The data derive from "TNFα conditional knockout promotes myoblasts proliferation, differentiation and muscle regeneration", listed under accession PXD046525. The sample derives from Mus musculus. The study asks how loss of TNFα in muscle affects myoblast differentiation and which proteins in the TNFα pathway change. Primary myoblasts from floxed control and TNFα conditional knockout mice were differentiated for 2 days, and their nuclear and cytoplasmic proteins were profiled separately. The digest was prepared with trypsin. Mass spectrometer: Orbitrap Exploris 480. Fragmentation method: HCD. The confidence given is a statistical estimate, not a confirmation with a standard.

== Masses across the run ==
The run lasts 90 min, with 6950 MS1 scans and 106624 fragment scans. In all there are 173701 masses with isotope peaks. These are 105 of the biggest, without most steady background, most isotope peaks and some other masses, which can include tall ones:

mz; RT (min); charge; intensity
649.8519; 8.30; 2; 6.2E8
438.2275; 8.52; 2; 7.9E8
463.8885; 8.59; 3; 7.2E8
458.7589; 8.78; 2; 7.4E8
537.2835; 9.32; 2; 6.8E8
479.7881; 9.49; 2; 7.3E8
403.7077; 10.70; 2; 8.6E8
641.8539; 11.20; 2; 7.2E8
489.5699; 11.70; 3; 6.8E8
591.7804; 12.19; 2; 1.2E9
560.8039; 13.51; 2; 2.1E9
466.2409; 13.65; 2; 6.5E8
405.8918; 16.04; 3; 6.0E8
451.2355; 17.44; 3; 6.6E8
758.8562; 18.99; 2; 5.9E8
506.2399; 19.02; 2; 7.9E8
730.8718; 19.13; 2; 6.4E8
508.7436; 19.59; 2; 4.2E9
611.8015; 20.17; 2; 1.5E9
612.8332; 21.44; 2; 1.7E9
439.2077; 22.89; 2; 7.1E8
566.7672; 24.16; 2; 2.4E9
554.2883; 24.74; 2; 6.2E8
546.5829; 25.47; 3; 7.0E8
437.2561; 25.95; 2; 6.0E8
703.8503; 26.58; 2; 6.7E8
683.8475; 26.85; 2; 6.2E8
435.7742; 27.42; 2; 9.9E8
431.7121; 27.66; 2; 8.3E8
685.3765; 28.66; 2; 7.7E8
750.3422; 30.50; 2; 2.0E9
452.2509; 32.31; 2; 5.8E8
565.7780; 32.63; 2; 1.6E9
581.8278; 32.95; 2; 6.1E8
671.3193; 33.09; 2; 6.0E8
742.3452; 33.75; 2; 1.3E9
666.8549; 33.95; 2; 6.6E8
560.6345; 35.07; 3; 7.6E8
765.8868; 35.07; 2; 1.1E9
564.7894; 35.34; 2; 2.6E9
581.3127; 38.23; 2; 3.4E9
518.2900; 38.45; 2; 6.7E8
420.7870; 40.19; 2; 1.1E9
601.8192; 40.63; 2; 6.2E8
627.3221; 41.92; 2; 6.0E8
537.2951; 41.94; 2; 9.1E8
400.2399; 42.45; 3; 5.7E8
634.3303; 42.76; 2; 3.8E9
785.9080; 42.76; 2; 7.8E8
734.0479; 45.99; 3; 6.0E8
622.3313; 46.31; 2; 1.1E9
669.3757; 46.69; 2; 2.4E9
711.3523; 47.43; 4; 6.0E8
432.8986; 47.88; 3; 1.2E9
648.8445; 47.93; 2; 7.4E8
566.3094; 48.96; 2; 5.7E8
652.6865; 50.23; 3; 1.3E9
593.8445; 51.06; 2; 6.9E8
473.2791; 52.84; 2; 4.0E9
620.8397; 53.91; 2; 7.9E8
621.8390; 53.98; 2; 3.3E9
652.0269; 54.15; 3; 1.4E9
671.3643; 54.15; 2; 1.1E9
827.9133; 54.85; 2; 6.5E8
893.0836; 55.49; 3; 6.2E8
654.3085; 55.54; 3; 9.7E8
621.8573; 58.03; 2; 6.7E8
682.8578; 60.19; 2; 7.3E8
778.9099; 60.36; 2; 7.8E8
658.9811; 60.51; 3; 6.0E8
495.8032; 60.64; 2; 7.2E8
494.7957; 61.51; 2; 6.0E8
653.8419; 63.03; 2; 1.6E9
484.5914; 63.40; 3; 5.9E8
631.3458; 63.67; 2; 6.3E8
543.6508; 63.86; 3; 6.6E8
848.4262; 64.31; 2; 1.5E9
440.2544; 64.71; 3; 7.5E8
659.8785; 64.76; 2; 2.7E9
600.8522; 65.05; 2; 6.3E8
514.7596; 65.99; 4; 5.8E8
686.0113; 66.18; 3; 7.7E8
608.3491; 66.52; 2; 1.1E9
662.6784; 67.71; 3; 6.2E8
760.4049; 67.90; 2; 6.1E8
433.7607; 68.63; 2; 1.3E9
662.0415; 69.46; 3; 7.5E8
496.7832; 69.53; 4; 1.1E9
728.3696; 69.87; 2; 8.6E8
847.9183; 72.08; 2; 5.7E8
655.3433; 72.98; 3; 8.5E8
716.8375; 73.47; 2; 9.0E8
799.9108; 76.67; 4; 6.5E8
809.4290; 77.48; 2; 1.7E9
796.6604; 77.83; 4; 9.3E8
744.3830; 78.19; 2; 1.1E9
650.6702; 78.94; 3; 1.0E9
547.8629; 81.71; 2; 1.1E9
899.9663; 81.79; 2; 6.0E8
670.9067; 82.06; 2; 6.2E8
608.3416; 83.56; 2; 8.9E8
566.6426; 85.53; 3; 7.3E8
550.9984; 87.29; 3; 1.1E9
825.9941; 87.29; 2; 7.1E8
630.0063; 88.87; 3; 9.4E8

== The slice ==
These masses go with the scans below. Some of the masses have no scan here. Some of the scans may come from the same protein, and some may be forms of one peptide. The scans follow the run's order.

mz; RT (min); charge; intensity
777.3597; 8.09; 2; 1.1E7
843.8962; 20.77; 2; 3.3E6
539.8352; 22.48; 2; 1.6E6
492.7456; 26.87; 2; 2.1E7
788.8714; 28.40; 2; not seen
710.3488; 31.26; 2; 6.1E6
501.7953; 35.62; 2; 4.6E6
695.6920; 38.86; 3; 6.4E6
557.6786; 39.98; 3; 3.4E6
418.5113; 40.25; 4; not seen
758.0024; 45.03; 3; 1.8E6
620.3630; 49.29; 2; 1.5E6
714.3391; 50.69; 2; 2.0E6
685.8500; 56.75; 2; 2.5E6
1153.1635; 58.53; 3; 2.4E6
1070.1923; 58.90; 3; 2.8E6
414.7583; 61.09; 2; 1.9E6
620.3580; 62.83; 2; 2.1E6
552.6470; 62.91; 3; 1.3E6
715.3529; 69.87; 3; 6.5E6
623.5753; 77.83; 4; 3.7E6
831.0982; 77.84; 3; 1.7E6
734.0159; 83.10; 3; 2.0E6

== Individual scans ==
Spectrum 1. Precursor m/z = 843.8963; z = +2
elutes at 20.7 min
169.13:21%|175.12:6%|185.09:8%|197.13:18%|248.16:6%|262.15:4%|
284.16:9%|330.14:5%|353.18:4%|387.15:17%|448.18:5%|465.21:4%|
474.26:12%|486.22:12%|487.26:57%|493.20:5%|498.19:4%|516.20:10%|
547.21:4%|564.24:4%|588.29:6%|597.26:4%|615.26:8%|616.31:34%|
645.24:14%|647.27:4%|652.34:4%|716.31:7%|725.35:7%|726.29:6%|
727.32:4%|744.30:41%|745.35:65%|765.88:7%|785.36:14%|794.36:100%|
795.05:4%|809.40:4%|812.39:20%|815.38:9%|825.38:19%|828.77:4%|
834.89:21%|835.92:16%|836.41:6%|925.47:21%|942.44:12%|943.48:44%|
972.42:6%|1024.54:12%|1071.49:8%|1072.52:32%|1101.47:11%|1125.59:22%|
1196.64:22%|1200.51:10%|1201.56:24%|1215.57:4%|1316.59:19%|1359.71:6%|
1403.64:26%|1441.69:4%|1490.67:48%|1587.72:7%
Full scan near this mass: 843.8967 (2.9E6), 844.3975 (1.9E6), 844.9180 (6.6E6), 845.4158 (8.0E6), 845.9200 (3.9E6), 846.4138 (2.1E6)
Call: VPSSDEEVVEEPQSR [firm, 99%]
Peak labels:
y14++: 794.36
y6+: 745.35
y4+: 487.26
y13+: 1490.67
y8+: 943.48
b7+: 744.30
y5+: 616.31
y9+: 1072.52
y12+: 1403.64
y10+: 1201.56
y8-H2O+: 925.47
a2+: 169.13
precursor-H2O++: 834.89
y11+: 1316.59
b8-H2O+: 825.38
b2+: 197.13
PSSD internal: 387.15
y14-H2O++: 785.36
PSSDEE internal: 645.24
b9+: 942.44
b5+: 486.22
PSSDE internal: 516.20
b11+: 1200.51
b3+: 284.16
b6+: 615.26
b10+: 1071.49
PS internal: 185.09
y14+: 1587.72
a7+: 716.31
b7-H2O+: 726.29
y1+: 175.12
b6-H2O+: 597.26
y6-H2O+: 727.32
y2+: 262.15
b4-H2O+: 353.18

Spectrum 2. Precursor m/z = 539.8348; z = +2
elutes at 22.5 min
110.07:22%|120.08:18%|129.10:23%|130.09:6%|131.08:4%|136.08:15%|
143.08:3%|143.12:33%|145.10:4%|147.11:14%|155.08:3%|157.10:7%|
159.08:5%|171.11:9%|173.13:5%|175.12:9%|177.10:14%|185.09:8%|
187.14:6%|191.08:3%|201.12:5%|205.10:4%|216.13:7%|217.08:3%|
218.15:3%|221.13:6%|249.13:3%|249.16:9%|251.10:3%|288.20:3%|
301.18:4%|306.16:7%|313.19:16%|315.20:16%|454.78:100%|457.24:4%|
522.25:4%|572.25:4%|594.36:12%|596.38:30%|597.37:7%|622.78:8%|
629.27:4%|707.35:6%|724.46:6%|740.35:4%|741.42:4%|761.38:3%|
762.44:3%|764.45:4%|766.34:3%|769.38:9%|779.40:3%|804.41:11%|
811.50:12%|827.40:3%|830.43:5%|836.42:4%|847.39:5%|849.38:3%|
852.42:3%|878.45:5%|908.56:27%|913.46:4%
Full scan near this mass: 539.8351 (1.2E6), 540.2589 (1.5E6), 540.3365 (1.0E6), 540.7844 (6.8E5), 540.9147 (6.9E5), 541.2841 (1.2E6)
Call: GLPSKPALPAK [firm, 99%]
Peak labels:
y9++: 454.78
a2+: 143.12
y6+: 596.38
y9+: 908.56
y1-H2O+: 129.10
y3+: 315.20
PSK internal: 313.19
y1+: 147.11
PSKPAL internal: 594.36
y8+: 811.50
b2+: 171.11
PS internal: 185.09
SK internal: 216.13
PS-CO internal: 157.10
y1-NH3+: 130.09
y2-NH3+: 201.12
y2+: 218.15

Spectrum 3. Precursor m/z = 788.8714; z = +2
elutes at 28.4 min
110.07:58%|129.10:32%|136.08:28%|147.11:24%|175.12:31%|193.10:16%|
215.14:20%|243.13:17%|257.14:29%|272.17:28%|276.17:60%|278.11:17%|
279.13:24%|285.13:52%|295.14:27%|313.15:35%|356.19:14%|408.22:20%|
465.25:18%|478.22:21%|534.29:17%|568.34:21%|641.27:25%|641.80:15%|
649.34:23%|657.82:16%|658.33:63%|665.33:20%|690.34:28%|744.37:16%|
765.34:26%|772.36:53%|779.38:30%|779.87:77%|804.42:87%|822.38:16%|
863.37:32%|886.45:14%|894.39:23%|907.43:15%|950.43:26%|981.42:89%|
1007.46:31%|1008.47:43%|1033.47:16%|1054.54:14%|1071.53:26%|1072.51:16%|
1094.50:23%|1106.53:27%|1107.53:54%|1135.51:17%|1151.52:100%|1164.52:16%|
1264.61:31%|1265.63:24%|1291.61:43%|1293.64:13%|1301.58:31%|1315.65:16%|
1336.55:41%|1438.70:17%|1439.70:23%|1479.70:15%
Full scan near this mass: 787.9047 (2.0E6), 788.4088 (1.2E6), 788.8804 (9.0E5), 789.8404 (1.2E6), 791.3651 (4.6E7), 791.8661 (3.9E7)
Call: PGGTLGLSETADSDTR [good, 90%]
Peak labels:
y11+: 1151.52
y9+: 981.42
precursor-H2O++: 779.87
y2+: 276.17
b4+: 313.15
b14+: 1301.58
y12+: 1264.61
y1+: 175.12
b4-H2O+: 295.14
y7+: 765.34
y10+: 1094.50
y8+: 894.39
y4+: 478.22
b5-H2O+: 408.22
b6-H2O+: 465.25
y15+: 1479.70

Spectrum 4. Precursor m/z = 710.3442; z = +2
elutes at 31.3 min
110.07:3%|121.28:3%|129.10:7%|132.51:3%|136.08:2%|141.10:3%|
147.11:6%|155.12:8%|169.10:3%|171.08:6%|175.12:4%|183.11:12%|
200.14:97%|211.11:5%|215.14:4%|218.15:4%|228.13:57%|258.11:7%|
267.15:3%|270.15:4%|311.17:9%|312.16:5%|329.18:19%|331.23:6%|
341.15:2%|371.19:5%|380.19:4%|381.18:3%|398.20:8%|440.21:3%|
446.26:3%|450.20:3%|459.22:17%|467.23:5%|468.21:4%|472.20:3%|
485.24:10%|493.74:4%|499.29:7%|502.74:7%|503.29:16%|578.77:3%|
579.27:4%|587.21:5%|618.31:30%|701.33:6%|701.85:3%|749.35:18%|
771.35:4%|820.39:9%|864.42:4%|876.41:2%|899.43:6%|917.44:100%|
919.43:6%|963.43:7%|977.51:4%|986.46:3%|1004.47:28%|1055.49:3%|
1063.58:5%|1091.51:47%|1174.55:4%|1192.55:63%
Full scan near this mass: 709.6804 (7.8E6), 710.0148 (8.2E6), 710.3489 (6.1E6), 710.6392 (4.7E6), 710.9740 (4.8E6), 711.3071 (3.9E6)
Call: NLTSSPAMN[Deamidated]GDLAK [firm, 99%]
Peak labels:
y9+: 917.44
a2+: 200.14
y12+: 1192.55
b2+: 228.13
y11+: 1091.51
y6+: 618.31
y10+: 1004.47
b3+: 329.18
y7+: 749.35
y9++: 459.22
y5+: 503.29
b5-H2O+: 485.24
y8+: 820.39
b3-H2O+: 311.17
b4-H2O+: 398.20
y1-H2O+: 129.10
y10++: 502.74
y9-H2O+: 899.43
y1+: 147.11
y3+: 331.23
b3-NH3+: 312.16
PAMN[Deamidated]GD internal: 587.21
b2-NH3+: 211.11
y12-H2O+: 1174.55
y10-H2O++: 493.74
y2+: 218.15
LT internal: 215.14
y10-H2O+: 986.46
y4+: 446.26
PA internal: 169.10
PA-CO internal: 141.10

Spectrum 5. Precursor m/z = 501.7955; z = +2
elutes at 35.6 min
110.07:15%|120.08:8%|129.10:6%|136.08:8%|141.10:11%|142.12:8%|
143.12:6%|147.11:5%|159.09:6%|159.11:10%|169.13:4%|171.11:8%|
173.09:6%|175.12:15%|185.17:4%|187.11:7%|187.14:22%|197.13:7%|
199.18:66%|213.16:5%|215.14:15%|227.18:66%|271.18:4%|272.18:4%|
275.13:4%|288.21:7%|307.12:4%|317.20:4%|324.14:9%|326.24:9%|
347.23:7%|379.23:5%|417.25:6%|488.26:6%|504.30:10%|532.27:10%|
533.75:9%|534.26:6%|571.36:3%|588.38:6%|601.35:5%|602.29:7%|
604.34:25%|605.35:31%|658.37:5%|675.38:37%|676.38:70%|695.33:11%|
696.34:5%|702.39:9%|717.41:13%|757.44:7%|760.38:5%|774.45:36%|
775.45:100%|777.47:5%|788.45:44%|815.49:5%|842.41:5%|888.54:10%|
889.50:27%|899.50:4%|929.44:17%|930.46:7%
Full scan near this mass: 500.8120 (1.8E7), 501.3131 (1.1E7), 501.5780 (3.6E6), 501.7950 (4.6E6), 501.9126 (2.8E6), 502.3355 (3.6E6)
Call: LTAEQLSLK [firm, 99%]
Peak labels:
y7+: 788.45
y8+: 889.50
a2+: 187.14
b2+: 215.14
y6+: 717.41
y3+: 347.23
b2-H2O+: 197.13
y1-H2O+: 129.10
y5+: 588.38
y1+: 147.11
Likely interfering peptide: LLVATSVAAR (2+, m/z 500.81): y1+ 175.12, b2+ 227.18, y3+ 317.20, b3+ 326.24, y6+ 604.34, y7+ 675.38, y8+ 774.45

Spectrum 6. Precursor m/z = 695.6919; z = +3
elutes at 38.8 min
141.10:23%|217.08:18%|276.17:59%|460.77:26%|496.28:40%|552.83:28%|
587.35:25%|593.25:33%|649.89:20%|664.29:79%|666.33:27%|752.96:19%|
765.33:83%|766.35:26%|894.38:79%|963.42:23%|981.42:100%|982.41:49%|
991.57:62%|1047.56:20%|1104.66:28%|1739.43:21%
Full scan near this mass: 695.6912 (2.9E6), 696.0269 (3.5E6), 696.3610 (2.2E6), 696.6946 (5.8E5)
Relative to scan 3, the neutral mass is about 508.33 Da heavier. Recurring here: that scan's y2+, y7+, y8+ and y9+.
Call: APAIRPGGTLGLSETADSDTR [good, 90%]
Peak labels:
y9+: 981.42
y7+: 765.33
y8+: 894.38
y6+: 664.29
b11+: 991.57
y2+: 276.17
b11++: 496.28
y5+: 593.25
b12++: 552.83
b12+: 1104.66
a2+: 141.10
y9-H2O+: 963.42
SE internal: 217.08

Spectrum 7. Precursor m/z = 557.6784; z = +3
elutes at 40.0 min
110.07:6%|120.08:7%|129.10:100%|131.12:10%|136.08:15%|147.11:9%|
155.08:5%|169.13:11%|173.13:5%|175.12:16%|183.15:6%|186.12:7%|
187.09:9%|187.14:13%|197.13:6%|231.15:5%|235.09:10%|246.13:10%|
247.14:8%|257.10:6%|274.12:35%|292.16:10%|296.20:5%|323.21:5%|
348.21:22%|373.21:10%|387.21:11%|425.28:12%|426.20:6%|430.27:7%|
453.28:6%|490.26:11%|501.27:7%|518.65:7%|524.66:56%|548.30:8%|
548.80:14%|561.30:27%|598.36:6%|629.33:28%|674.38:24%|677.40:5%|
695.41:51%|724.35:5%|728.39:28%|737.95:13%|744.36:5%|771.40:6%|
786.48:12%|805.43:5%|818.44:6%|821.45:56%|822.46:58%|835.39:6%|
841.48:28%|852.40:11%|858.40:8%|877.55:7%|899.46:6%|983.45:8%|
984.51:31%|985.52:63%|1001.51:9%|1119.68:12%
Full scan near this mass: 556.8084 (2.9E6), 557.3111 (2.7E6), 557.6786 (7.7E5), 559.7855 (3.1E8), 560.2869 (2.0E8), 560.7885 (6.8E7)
Call: VPGLGKPLTLPPKPEK [good, 90%]
Peak labels:
y1-H2O+: 129.10
y15+++: 524.66
y6+: 695.41
y6++: 348.21
y14++: 737.95
y15++: 786.48
y10+: 1119.68
a2+: 169.13
y3+: 373.21
y1+: 147.11
y5+: 598.36
b2+: 197.13
y6-H2O+: 677.40
Likely interfering peptide: KYFLASLDR (2+, m/z 556.81): y1+ 175.12, b2+ 292.16, y4+ 490.26, y5+ 561.30, y6+ 674.38, y7+ 821.45, y8+ 984.51

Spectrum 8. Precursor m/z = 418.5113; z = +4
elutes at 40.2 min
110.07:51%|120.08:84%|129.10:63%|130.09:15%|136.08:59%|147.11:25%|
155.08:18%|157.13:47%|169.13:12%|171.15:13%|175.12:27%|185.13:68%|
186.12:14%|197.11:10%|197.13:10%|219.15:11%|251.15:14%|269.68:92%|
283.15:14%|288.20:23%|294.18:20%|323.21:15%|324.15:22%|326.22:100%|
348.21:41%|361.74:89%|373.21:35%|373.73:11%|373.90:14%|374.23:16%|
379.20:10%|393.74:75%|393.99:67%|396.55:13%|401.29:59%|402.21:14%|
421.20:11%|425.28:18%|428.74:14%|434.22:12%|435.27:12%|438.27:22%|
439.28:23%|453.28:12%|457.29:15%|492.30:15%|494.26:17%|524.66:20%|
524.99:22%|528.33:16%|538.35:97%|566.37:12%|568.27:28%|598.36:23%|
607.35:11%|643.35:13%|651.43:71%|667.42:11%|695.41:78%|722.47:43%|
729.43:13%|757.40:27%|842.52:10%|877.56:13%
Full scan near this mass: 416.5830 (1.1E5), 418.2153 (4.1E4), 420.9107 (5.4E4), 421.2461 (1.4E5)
Same neutral mass as scan 7, at another charge and at about the same time. Recurring here: scan 7's b2+, y1+, y3+, y5+, y6+, y6++ and y15+++.
Call: VPGLGKPLTLPPKPEK [good, 90%]
Peak labels:
y6+: 695.41
y15++++: 393.74
y15++++ 13C: 393.99
y1-H2O+: 129.10
y6++: 348.21
y3+: 373.21
y1+: 147.11
y5+: 598.36
y15+++ 13C: 524.99
y15+++: 524.66
y10+++ 13C: 374.23
y1-NH3+: 130.09
y14+++: 492.30
y10+++: 373.90
a2+: 169.13
b2+: 197.13

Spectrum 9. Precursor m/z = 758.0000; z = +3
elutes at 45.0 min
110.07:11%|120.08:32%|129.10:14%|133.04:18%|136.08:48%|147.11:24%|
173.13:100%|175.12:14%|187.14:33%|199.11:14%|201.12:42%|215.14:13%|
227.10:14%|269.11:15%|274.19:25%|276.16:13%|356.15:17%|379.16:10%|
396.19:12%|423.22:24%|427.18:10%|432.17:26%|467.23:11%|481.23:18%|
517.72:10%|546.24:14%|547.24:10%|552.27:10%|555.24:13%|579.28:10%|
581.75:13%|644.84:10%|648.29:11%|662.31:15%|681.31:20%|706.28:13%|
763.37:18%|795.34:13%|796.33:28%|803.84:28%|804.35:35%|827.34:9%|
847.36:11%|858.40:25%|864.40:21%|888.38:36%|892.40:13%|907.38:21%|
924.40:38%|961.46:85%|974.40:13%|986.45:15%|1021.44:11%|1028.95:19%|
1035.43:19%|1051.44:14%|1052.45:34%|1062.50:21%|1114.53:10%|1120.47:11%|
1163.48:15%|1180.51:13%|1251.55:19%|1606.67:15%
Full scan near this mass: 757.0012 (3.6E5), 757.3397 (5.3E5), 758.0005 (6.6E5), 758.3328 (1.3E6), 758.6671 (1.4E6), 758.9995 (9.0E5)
Call: SLSSGFSPEEAQQQDEEFEK [firm, 99%]
Peak labels:
a2+: 173.13
b2+: 201.12
y7+: 924.40
y13++ 13C: 804.35
y8+: 1052.45
imm(F): 120.08
y6+: 796.33
y13++: 803.84
y1+: 147.11
y3+: 423.22
y7-NH3+: 907.38
y5+: 681.31
y8-NH3+: 1035.43
y10+: 1251.55
b8+: 763.37
PEE internal: 356.15
y13+: 1606.67
y9-NH3+: 1163.48
PE internal: 227.10
PE-CO internal: 199.11
y1-H2O+: 129.10
y9-H2O++: 581.75
y9+: 1180.51
PEEAQ internal: 555.24
y13-NH3++: 795.34
y2+: 276.16
b9+: 892.40
y14++: 847.36
b7-H2O+: 648.29
b10+: 1021.44
y4+: 552.27
SSGF internal: 379.16
PEEA internal: 427.18
b6+: 579.28
y8-H2O++: 517.72

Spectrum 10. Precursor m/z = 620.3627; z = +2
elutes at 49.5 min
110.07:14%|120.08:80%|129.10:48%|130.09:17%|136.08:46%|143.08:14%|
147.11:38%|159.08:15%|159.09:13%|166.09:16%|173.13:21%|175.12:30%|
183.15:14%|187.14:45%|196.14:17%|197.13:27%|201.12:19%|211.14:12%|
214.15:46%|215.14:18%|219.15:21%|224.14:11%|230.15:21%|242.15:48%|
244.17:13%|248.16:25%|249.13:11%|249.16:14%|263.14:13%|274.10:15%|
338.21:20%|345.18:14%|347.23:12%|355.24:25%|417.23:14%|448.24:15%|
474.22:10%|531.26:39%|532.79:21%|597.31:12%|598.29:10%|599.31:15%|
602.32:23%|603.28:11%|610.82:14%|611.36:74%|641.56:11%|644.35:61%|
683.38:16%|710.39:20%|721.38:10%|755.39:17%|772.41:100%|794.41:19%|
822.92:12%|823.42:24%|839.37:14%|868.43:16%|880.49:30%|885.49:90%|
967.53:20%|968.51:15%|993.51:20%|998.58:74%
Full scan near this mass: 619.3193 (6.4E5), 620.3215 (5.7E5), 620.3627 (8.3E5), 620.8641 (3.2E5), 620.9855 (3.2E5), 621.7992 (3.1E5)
Call: QLLLQLNNQR [firm, 99%]
Peak labels:
y6+: 772.41
y7+: 885.49
y8+: 998.58
precursor-H2O++: 611.36
y5+: 644.35
b2+: 242.15
a2+: 214.15
y4+: 531.26
y1+: 175.12
b3+: 355.24
b3-NH3+: 338.21
y6-NH3+: 755.39
y3+: 417.23
b2-H2O+: 224.14

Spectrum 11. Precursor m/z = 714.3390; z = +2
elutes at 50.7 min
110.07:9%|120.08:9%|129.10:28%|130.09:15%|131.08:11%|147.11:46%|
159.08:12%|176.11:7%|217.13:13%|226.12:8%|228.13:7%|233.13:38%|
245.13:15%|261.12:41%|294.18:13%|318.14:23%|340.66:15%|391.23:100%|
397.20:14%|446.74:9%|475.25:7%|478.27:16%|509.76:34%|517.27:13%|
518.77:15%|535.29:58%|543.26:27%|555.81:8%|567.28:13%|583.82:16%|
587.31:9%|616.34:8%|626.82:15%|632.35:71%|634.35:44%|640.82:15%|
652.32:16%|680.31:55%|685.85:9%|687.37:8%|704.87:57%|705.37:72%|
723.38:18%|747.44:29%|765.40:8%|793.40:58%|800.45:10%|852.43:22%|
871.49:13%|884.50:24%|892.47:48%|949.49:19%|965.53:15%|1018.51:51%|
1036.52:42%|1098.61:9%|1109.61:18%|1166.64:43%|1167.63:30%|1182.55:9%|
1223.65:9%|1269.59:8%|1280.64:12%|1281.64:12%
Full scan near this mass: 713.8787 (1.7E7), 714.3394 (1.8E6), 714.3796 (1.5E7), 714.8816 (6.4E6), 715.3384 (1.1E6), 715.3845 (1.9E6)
Call: SASGC[Carbamidomethyl]LEGQMFLK [good, 90%]
Peak labels:
y1+: 147.11
y1-H2O+: 129.10
y7+: 852.43
y6+: 723.38
y8+: 965.53
y1-NH3+: 130.09
b2+: 159.08
a2+: 131.08
imm(F): 120.08
y10+: 1182.55
y11+: 1269.59

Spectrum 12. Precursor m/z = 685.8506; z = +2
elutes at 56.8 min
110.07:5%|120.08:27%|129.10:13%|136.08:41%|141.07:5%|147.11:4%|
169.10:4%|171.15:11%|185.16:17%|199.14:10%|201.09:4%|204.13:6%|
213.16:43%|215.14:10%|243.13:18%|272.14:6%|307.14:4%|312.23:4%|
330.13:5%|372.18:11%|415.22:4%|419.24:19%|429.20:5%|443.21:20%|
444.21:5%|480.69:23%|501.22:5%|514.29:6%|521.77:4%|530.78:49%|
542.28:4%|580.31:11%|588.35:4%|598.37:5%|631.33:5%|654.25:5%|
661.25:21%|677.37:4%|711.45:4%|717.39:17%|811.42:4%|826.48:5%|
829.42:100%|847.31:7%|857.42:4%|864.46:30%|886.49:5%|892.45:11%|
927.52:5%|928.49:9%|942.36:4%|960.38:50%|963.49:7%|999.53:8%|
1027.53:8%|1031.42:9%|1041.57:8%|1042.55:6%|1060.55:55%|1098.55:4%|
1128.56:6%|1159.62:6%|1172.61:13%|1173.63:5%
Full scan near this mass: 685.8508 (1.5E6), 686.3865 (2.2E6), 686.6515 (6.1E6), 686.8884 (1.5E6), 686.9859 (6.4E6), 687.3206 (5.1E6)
Call: LEEAVPTPDPFR [firm, 99%]
Peak labels:
y7+: 829.42
imm(F): 120.08
b4+: 443.21
y3+: 419.24
b2+: 243.13
b3+: 372.18
a2+: 215.14
y8+: 928.49
y9+: 999.53
a5+: 514.29
y10+: 1128.56
EEA internal: 330.13
EEAV internal: 429.20
b5+: 542.28
y7++: 415.22
y7-H2O+: 811.42

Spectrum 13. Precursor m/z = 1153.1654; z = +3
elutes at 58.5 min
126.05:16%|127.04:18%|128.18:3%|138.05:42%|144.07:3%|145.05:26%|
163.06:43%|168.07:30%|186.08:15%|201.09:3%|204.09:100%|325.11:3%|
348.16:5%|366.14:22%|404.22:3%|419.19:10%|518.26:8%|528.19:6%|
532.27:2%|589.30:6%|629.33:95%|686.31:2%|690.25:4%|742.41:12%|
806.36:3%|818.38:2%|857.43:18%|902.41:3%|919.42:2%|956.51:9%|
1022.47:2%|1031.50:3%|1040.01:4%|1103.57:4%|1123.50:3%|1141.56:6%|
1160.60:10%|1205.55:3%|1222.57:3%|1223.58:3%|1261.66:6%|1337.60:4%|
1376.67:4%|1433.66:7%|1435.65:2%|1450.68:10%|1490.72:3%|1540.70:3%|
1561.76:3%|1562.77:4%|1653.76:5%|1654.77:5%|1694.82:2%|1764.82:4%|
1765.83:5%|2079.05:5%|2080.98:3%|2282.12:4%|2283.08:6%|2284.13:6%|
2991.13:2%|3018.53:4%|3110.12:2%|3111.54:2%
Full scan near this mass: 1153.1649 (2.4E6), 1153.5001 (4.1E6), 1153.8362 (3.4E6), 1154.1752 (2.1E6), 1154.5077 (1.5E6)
Call: AEFAVAN[Glycan:HexNAc2Hex6]DTGFVDIPQQEK [good, 90%]
Peak labels:
HexNAc oxonium: 204.09
y5+: 629.33
HexNAc fragment oxonium: 138.05
HexNAc-2H2O oxonium: 168.07
HexHexNAc oxonium: 366.14
y7+: 857.43
HexNAc-H2O oxonium: 186.08
y6+: 742.41
b4+: 419.19
y10+: 1160.60
b14+: 1450.68
y8+: 956.51
b5+: 518.26
b14-NH3+: 1433.66
b6+: 589.30
Hex2HexNAc oxonium: 528.19
y11+: 1261.66
Y1++: 1141.56
b3+: 348.16
y9+: 1103.57
y12+: 1376.67
Y0++: 1040.01
y14+ 13C: 1562.77
b13+: 1337.60
HexNAc fragment oxonium: 144.07
b11+: 1123.50
y13+: 1490.72
b12+ 13C: 1223.58
y3+: 404.22
y14+: 1561.76
b2+: 201.09
b12-NH3+: 1205.55
b12+: 1222.57
b8+: 818.38
b7-NH3+: 686.31
b9+: 919.42
y4+: 532.27

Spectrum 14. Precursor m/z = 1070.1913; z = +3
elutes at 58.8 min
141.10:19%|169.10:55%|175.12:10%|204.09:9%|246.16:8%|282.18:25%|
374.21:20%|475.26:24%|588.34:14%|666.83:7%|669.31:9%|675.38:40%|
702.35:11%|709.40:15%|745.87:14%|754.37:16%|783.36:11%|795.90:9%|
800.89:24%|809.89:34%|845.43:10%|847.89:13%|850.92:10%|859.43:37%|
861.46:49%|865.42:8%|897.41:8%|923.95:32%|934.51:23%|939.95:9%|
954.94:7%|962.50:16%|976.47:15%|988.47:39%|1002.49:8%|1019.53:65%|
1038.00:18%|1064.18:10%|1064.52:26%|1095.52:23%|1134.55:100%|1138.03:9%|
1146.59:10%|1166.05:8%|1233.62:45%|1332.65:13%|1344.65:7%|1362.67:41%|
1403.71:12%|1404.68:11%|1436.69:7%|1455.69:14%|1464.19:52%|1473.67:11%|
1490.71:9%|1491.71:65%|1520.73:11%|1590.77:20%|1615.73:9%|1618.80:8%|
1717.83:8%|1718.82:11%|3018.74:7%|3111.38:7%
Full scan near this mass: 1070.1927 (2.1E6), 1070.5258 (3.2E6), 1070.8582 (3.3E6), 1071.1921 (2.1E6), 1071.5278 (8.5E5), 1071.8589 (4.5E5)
Call: APLPSSRPQPDGEASQVEEVDGTWSLTGAAR [firm, 99%]
Peak labels:
y11+: 1134.55
y10+: 1019.53
y14+: 1491.71
b2+: 169.10
y28++: 1464.19
y8+: 861.46
y12+: 1233.62
y13+: 1362.67
y7+: 675.38
b19++: 988.47
b17++: 859.43
b16++: 809.89
b18++: 923.95
precursor-NH3+++: 1064.52
b3+: 282.18
b16-H2O++: 800.89
y5+: 475.26
b21++: 1095.52
b9+: 934.51
y15+: 1590.77
y4+: 374.21
a2+: 141.10
b20++: 1038.00
y9+: 962.50
y28+++: 976.47
b7+: 709.40
b15++: 745.87
y6+: 588.34
y28-NH3++: 1455.69
b13+: 1332.65
b14+: 1403.71
y16+: 1718.82
b14++: 702.35
y29++: 1520.73
b11+: 1146.59
y1+: 175.12
b17-NH3++: 850.92
precursor-H2O+++: 1064.18
y22++: 1138.03
b15+: 1490.71
b17+: 1717.83
b16+: 1618.80
y2+: 246.16
b13++: 666.83
y13-H2O+: 1344.65

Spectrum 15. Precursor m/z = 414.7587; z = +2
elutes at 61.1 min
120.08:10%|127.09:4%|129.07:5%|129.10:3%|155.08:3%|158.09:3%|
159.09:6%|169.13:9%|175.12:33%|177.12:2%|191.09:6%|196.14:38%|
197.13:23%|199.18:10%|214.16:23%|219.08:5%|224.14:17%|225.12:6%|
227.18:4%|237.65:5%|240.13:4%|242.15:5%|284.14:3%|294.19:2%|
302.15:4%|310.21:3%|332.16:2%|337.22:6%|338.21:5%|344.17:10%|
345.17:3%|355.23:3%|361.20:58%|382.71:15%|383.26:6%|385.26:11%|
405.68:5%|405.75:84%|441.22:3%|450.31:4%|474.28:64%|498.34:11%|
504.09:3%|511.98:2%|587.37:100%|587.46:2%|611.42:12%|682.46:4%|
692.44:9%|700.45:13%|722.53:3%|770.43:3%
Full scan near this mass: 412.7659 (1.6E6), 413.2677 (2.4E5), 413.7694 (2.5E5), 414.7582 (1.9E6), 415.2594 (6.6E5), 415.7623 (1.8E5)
Call: GLALIWR [tentative, 55%]; GALLIWR [speculative, 25%]
The peaks leave doubt about the order of one residue pair.
Peak labels under the best match:
y4+: 587.37
precursor-H2O++: 405.75
y3+: 474.28
y2+: 361.20
y1+: 175.12
a3+: 214.16
b3-H2O+: 224.14
LI-CO internal: 199.18
y2-NH3+: 344.17
b4-H2O+: 337.22
imm(W): 159.09
b3+: 242.15
LI internal: 227.18
b5-H2O+: 450.31
y1-NH3+: 158.09
b4+: 355.23
y4++: 294.19

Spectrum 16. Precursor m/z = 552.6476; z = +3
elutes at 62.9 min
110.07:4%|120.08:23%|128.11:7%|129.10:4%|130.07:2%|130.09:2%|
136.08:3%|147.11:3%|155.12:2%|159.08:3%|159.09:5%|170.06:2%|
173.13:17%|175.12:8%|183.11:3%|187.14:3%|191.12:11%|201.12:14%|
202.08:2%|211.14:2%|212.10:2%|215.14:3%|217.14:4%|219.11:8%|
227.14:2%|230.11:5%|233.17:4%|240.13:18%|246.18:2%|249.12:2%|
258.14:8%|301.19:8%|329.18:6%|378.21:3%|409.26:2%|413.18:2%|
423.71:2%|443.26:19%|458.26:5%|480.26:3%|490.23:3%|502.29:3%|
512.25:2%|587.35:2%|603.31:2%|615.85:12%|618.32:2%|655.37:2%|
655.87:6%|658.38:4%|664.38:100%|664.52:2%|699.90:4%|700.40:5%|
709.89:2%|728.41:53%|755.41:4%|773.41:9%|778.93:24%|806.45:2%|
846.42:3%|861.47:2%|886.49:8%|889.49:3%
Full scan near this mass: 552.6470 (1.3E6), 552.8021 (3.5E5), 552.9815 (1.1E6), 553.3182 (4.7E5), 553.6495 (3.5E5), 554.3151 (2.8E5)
Call: VTGAPGGLGELLRPYR [firm, 99%]
Peak labels:
y12++: 664.38
y14++: 728.41
y15++: 778.93
b3-H2O+: 240.13
a2+: 173.13
b2+: 201.12
y11++: 615.85
b3+: 258.14
a4+: 301.19
y1+: 175.12
y12-NH3++: 655.87
b4+: 329.18
y13++ 13C: 700.40
TGA internal: 230.11
y13++: 699.90
b2-H2O+: 183.11
imm(Y): 136.08
TG internal: 159.08
y8++: 502.29
y12-H2O++: 655.37
y6++: 409.26
PGG internal: 212.10

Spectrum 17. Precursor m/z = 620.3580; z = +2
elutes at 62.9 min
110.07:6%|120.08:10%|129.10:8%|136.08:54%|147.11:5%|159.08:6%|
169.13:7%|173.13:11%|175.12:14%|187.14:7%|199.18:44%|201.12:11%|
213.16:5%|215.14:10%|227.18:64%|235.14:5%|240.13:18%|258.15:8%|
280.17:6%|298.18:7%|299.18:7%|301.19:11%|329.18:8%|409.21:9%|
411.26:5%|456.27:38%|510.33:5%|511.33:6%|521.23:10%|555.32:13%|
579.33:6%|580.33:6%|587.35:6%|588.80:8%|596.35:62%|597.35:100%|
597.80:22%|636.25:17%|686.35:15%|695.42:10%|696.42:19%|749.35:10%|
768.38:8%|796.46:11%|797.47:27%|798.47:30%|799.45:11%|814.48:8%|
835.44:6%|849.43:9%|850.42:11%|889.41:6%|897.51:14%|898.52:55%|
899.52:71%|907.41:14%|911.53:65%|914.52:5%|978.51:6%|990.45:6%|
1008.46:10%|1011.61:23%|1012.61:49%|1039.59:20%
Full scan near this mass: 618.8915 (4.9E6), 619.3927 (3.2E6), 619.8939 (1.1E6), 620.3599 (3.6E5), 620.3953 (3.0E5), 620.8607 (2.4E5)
Relative to scan 16, this peptide measures about 416.22 Da lighter. Recurring here: scan 16's b2+, b3+, b4+ and y1+. Shifted by that mass, divided by the ion's charge: that scan's y12++ to 456.27 (y9++ here).
Call: VTGAPGGLGELLR [firm, 99%]
Peak labels:
y9+: 911.53
y9++: 456.27
y11+: 1039.59
b3-H2O+: 240.13
y1+: 175.12
a2+: 173.13
y8-H2O+: 796.46
b2+: 201.12
a4+: 301.19
y8+: 814.48
b3+: 258.15
b4+: 329.18
y5+: 587.35

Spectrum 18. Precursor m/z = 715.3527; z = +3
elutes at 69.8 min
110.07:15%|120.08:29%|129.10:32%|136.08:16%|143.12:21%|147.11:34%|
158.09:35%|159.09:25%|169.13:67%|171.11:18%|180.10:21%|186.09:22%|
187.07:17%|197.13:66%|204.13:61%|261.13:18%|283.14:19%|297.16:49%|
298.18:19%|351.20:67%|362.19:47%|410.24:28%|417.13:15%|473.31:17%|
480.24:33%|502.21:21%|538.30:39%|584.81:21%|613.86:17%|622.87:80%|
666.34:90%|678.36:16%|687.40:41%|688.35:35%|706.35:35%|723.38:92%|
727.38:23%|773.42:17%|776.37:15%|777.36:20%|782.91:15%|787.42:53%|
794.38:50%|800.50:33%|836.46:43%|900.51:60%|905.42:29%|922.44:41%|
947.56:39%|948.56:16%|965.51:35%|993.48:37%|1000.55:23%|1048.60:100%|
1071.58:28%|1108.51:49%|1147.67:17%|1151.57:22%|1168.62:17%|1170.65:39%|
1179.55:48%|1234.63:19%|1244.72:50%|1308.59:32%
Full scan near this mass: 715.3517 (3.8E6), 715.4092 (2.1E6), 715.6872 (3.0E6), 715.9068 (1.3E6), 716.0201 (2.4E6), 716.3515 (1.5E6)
Call: PAQLGAQGLEADAQQWEFGK [firm, 99%]
Peak labels:
b8+: 723.38
y3+: 351.20
y2+: 204.13
y6+: 794.38
b3+: 297.16
y9+: 1108.51
y10+: 1179.55
b9+: 836.46
y7+: 922.44
b6+: 538.30
y8+: 993.48
QG-CO internal: 158.09
b8-NH3+: 706.35
b10+: 965.51
y1+: 147.11
y4+: 480.24
y11+: 1308.59
y1-H2O+: 129.10
y7-NH3+: 905.42
imm(F): 120.08
b4+: 410.24
imm(W): 159.09
b12+: 1151.57
QG internal: 186.09
LG-CO internal: 143.12
y6-NH3+: 777.36
LG internal: 171.11
AD internal: 187.07
y6-H2O+: 776.37

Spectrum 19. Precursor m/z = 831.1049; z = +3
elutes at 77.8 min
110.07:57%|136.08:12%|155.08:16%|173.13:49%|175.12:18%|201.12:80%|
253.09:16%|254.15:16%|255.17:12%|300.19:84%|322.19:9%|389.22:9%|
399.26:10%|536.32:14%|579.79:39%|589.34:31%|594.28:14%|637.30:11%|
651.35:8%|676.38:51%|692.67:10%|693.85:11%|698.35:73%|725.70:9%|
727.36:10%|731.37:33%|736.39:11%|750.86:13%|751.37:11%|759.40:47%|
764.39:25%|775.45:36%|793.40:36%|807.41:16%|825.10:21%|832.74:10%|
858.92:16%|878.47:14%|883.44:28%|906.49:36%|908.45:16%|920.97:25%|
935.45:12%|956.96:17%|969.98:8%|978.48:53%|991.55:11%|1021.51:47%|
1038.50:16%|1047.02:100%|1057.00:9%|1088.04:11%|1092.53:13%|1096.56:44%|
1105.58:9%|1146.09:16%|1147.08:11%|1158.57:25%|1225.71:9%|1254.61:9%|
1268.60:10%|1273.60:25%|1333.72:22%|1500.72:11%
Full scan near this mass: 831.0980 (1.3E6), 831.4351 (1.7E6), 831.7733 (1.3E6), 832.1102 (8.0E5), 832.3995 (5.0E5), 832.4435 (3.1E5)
Call: SLVVHDNLLNLDHDMVSPAVFR [good, 90%]
Peak labels:
y18++: 1047.02
b3+: 300.19
b2+: 201.12
imm(H): 110.07
y17++: 978.48
y6+: 676.38
a2+: 173.13
y9+: 1021.51
y19++: 1096.56
y10++: 579.79
y8+: 906.49
b14++: 793.40
y7+: 775.45
y19+++: 731.37
y5+: 589.34
y20+++: 764.39
y16++: 920.97
y10+: 1158.57
y11+: 1273.60
b12+: 1333.72
precursor-H2O+++: 825.10
y1+: 175.12
b16++: 908.45
y14++: 807.41
b15++: 858.92
HD internal: 253.09
y18-NH3++: 1038.50
y20++: 1146.09
b5+: 536.32
b8+: 878.47
y13++: 750.86
y12++: 693.85
b9+: 991.55
y13+: 1500.72
y19-NH3++: 1088.04
y11++: 637.30
b4+: 399.26
y2+: 322.19
y17-NH3++: 969.98
b6+: 651.35

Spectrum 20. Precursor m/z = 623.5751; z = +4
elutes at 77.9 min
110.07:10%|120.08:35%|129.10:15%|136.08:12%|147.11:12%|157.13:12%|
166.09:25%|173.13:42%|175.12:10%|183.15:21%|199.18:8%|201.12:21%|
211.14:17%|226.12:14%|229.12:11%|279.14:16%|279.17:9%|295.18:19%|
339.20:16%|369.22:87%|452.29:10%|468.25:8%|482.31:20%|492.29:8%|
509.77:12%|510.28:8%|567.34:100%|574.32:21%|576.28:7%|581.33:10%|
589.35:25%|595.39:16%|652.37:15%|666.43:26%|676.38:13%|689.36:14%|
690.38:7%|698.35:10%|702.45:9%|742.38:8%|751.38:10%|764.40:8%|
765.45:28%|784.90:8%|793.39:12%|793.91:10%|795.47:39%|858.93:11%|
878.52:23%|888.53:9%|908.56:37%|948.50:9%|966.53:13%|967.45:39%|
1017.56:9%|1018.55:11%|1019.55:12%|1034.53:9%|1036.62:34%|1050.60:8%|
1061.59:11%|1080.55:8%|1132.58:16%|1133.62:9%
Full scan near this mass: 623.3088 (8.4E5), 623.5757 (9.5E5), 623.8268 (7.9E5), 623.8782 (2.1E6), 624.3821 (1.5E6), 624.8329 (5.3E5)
Same neutral mass as scan 19, at another charge and at about the same time. Recurring here: scan 19's b2+, b14++, b15++, y1+, y5+, y6+ and y20+++.
Call: SLVVHDNLLNLDHDMVSPAVFR [good, 90%]
Peak labels:
a2+: 173.13
imm(F): 120.08
y5+: 589.35
b2+: 201.12
y5++: 295.18
y6+: 676.38
b14++: 793.39
b15++: 858.93
y1+: 175.12
y18+++: 698.35
imm(H): 110.07
b14-NH3++: 784.90
y20+++: 764.40
y4+: 492.29

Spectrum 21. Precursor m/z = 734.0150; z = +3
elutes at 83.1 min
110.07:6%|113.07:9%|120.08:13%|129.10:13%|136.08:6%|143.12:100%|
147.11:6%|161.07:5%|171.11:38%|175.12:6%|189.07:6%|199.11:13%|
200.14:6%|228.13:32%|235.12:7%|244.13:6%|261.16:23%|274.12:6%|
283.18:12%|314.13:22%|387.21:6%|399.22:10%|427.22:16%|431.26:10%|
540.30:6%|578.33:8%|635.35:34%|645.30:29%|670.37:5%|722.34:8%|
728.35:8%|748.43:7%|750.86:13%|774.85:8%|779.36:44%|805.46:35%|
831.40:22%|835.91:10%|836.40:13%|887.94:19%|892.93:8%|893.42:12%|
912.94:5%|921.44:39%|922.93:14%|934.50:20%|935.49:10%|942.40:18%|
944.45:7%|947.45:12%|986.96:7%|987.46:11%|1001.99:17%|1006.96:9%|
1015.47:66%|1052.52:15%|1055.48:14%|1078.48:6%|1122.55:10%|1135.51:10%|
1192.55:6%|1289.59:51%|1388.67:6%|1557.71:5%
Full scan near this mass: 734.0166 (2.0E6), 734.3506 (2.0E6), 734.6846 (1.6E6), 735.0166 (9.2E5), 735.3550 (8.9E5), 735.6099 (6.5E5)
Call: no confident match

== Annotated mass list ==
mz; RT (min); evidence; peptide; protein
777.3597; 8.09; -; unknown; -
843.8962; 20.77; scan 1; VPSSDEEVVEEPQSR; Tnks1bp1
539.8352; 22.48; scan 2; GLPSKPALPAK; Tnks1bp1
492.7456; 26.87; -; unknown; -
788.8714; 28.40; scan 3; PGGTLGLSETADSDTR; Tnks1bp1
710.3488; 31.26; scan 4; NLTSSPAMN[Deamidated]GDLAK; Tnks1bp1
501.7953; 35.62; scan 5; LTAEQLSLK; Hic1
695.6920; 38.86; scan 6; APAIRPGGTLGLSETADSDTR; Tnks1bp1
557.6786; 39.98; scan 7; VPGLGKPLTLPPKPEK; Tnks1bp1
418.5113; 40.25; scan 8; VPGLGKPLTLPPKPEK; Tnks1bp1
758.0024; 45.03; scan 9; SLSSGFSPEEAQQQDEEFEK; Tnks1bp1
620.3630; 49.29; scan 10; QLLLQLNNQR; Hic1
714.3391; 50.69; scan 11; SASGC[Carbamidomethyl]LEGQMFLK; Ctsl
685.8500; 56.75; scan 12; LEEAVPTPDPFR; Hic1
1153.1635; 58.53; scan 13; AEFAVAN[Glycan:HexNAc2Hex6]DTGFVDIPQQEK; Ctsl
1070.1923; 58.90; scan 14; APLPSSRPQPDGEASQVEEVDGTWSLTGAAR; Tnks1bp1
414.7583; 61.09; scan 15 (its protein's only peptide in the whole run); GLALIWR (uncertain); Eme1, if the peptide is right (rests on one peptide)
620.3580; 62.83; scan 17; VTGAPGGLGELLR; Hic1
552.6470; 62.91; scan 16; VTGAPGGLGELLRPYR; Hic1
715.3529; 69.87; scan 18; PAQLGAQGLEADAQQWEFGK; Tnks1bp1
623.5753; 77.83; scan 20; SLVVHDNLLNLDHDMVSPAVFR; Hic1
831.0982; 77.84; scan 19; SLVVHDNLLNLDHDMVSPAVFR; Hic1
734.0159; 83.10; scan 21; unknown; -

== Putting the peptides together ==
- Scans 1, 2, 3, 4, 6, 7, 8, 9, 14 and 18: 9 peptides of 182 kDa tankyrase-1-binding protein (Tnks1bp1, P58871). These scans cover residues 46-56, 243-256, 823-842, 974-993, 1492-1522, 1576-1596, 1609-1623 and 1683-1698 of its 1720 residues.
- Scans 5, 10, 12, 16, 17, 19 and 20: 6 peptides of Hypermethylated in cancer 1 protein (Hic1, Q9R1Y5). These scans cover residues 32-41, 74-95, 297-308, 493-508 and 655-663 of its 733 residues.
- Scans 11 and 13: 2 peptides of Procathepsin L (Ctsl, P06797). These scans cover residues 142-154 and 215-233 of its 334 residues.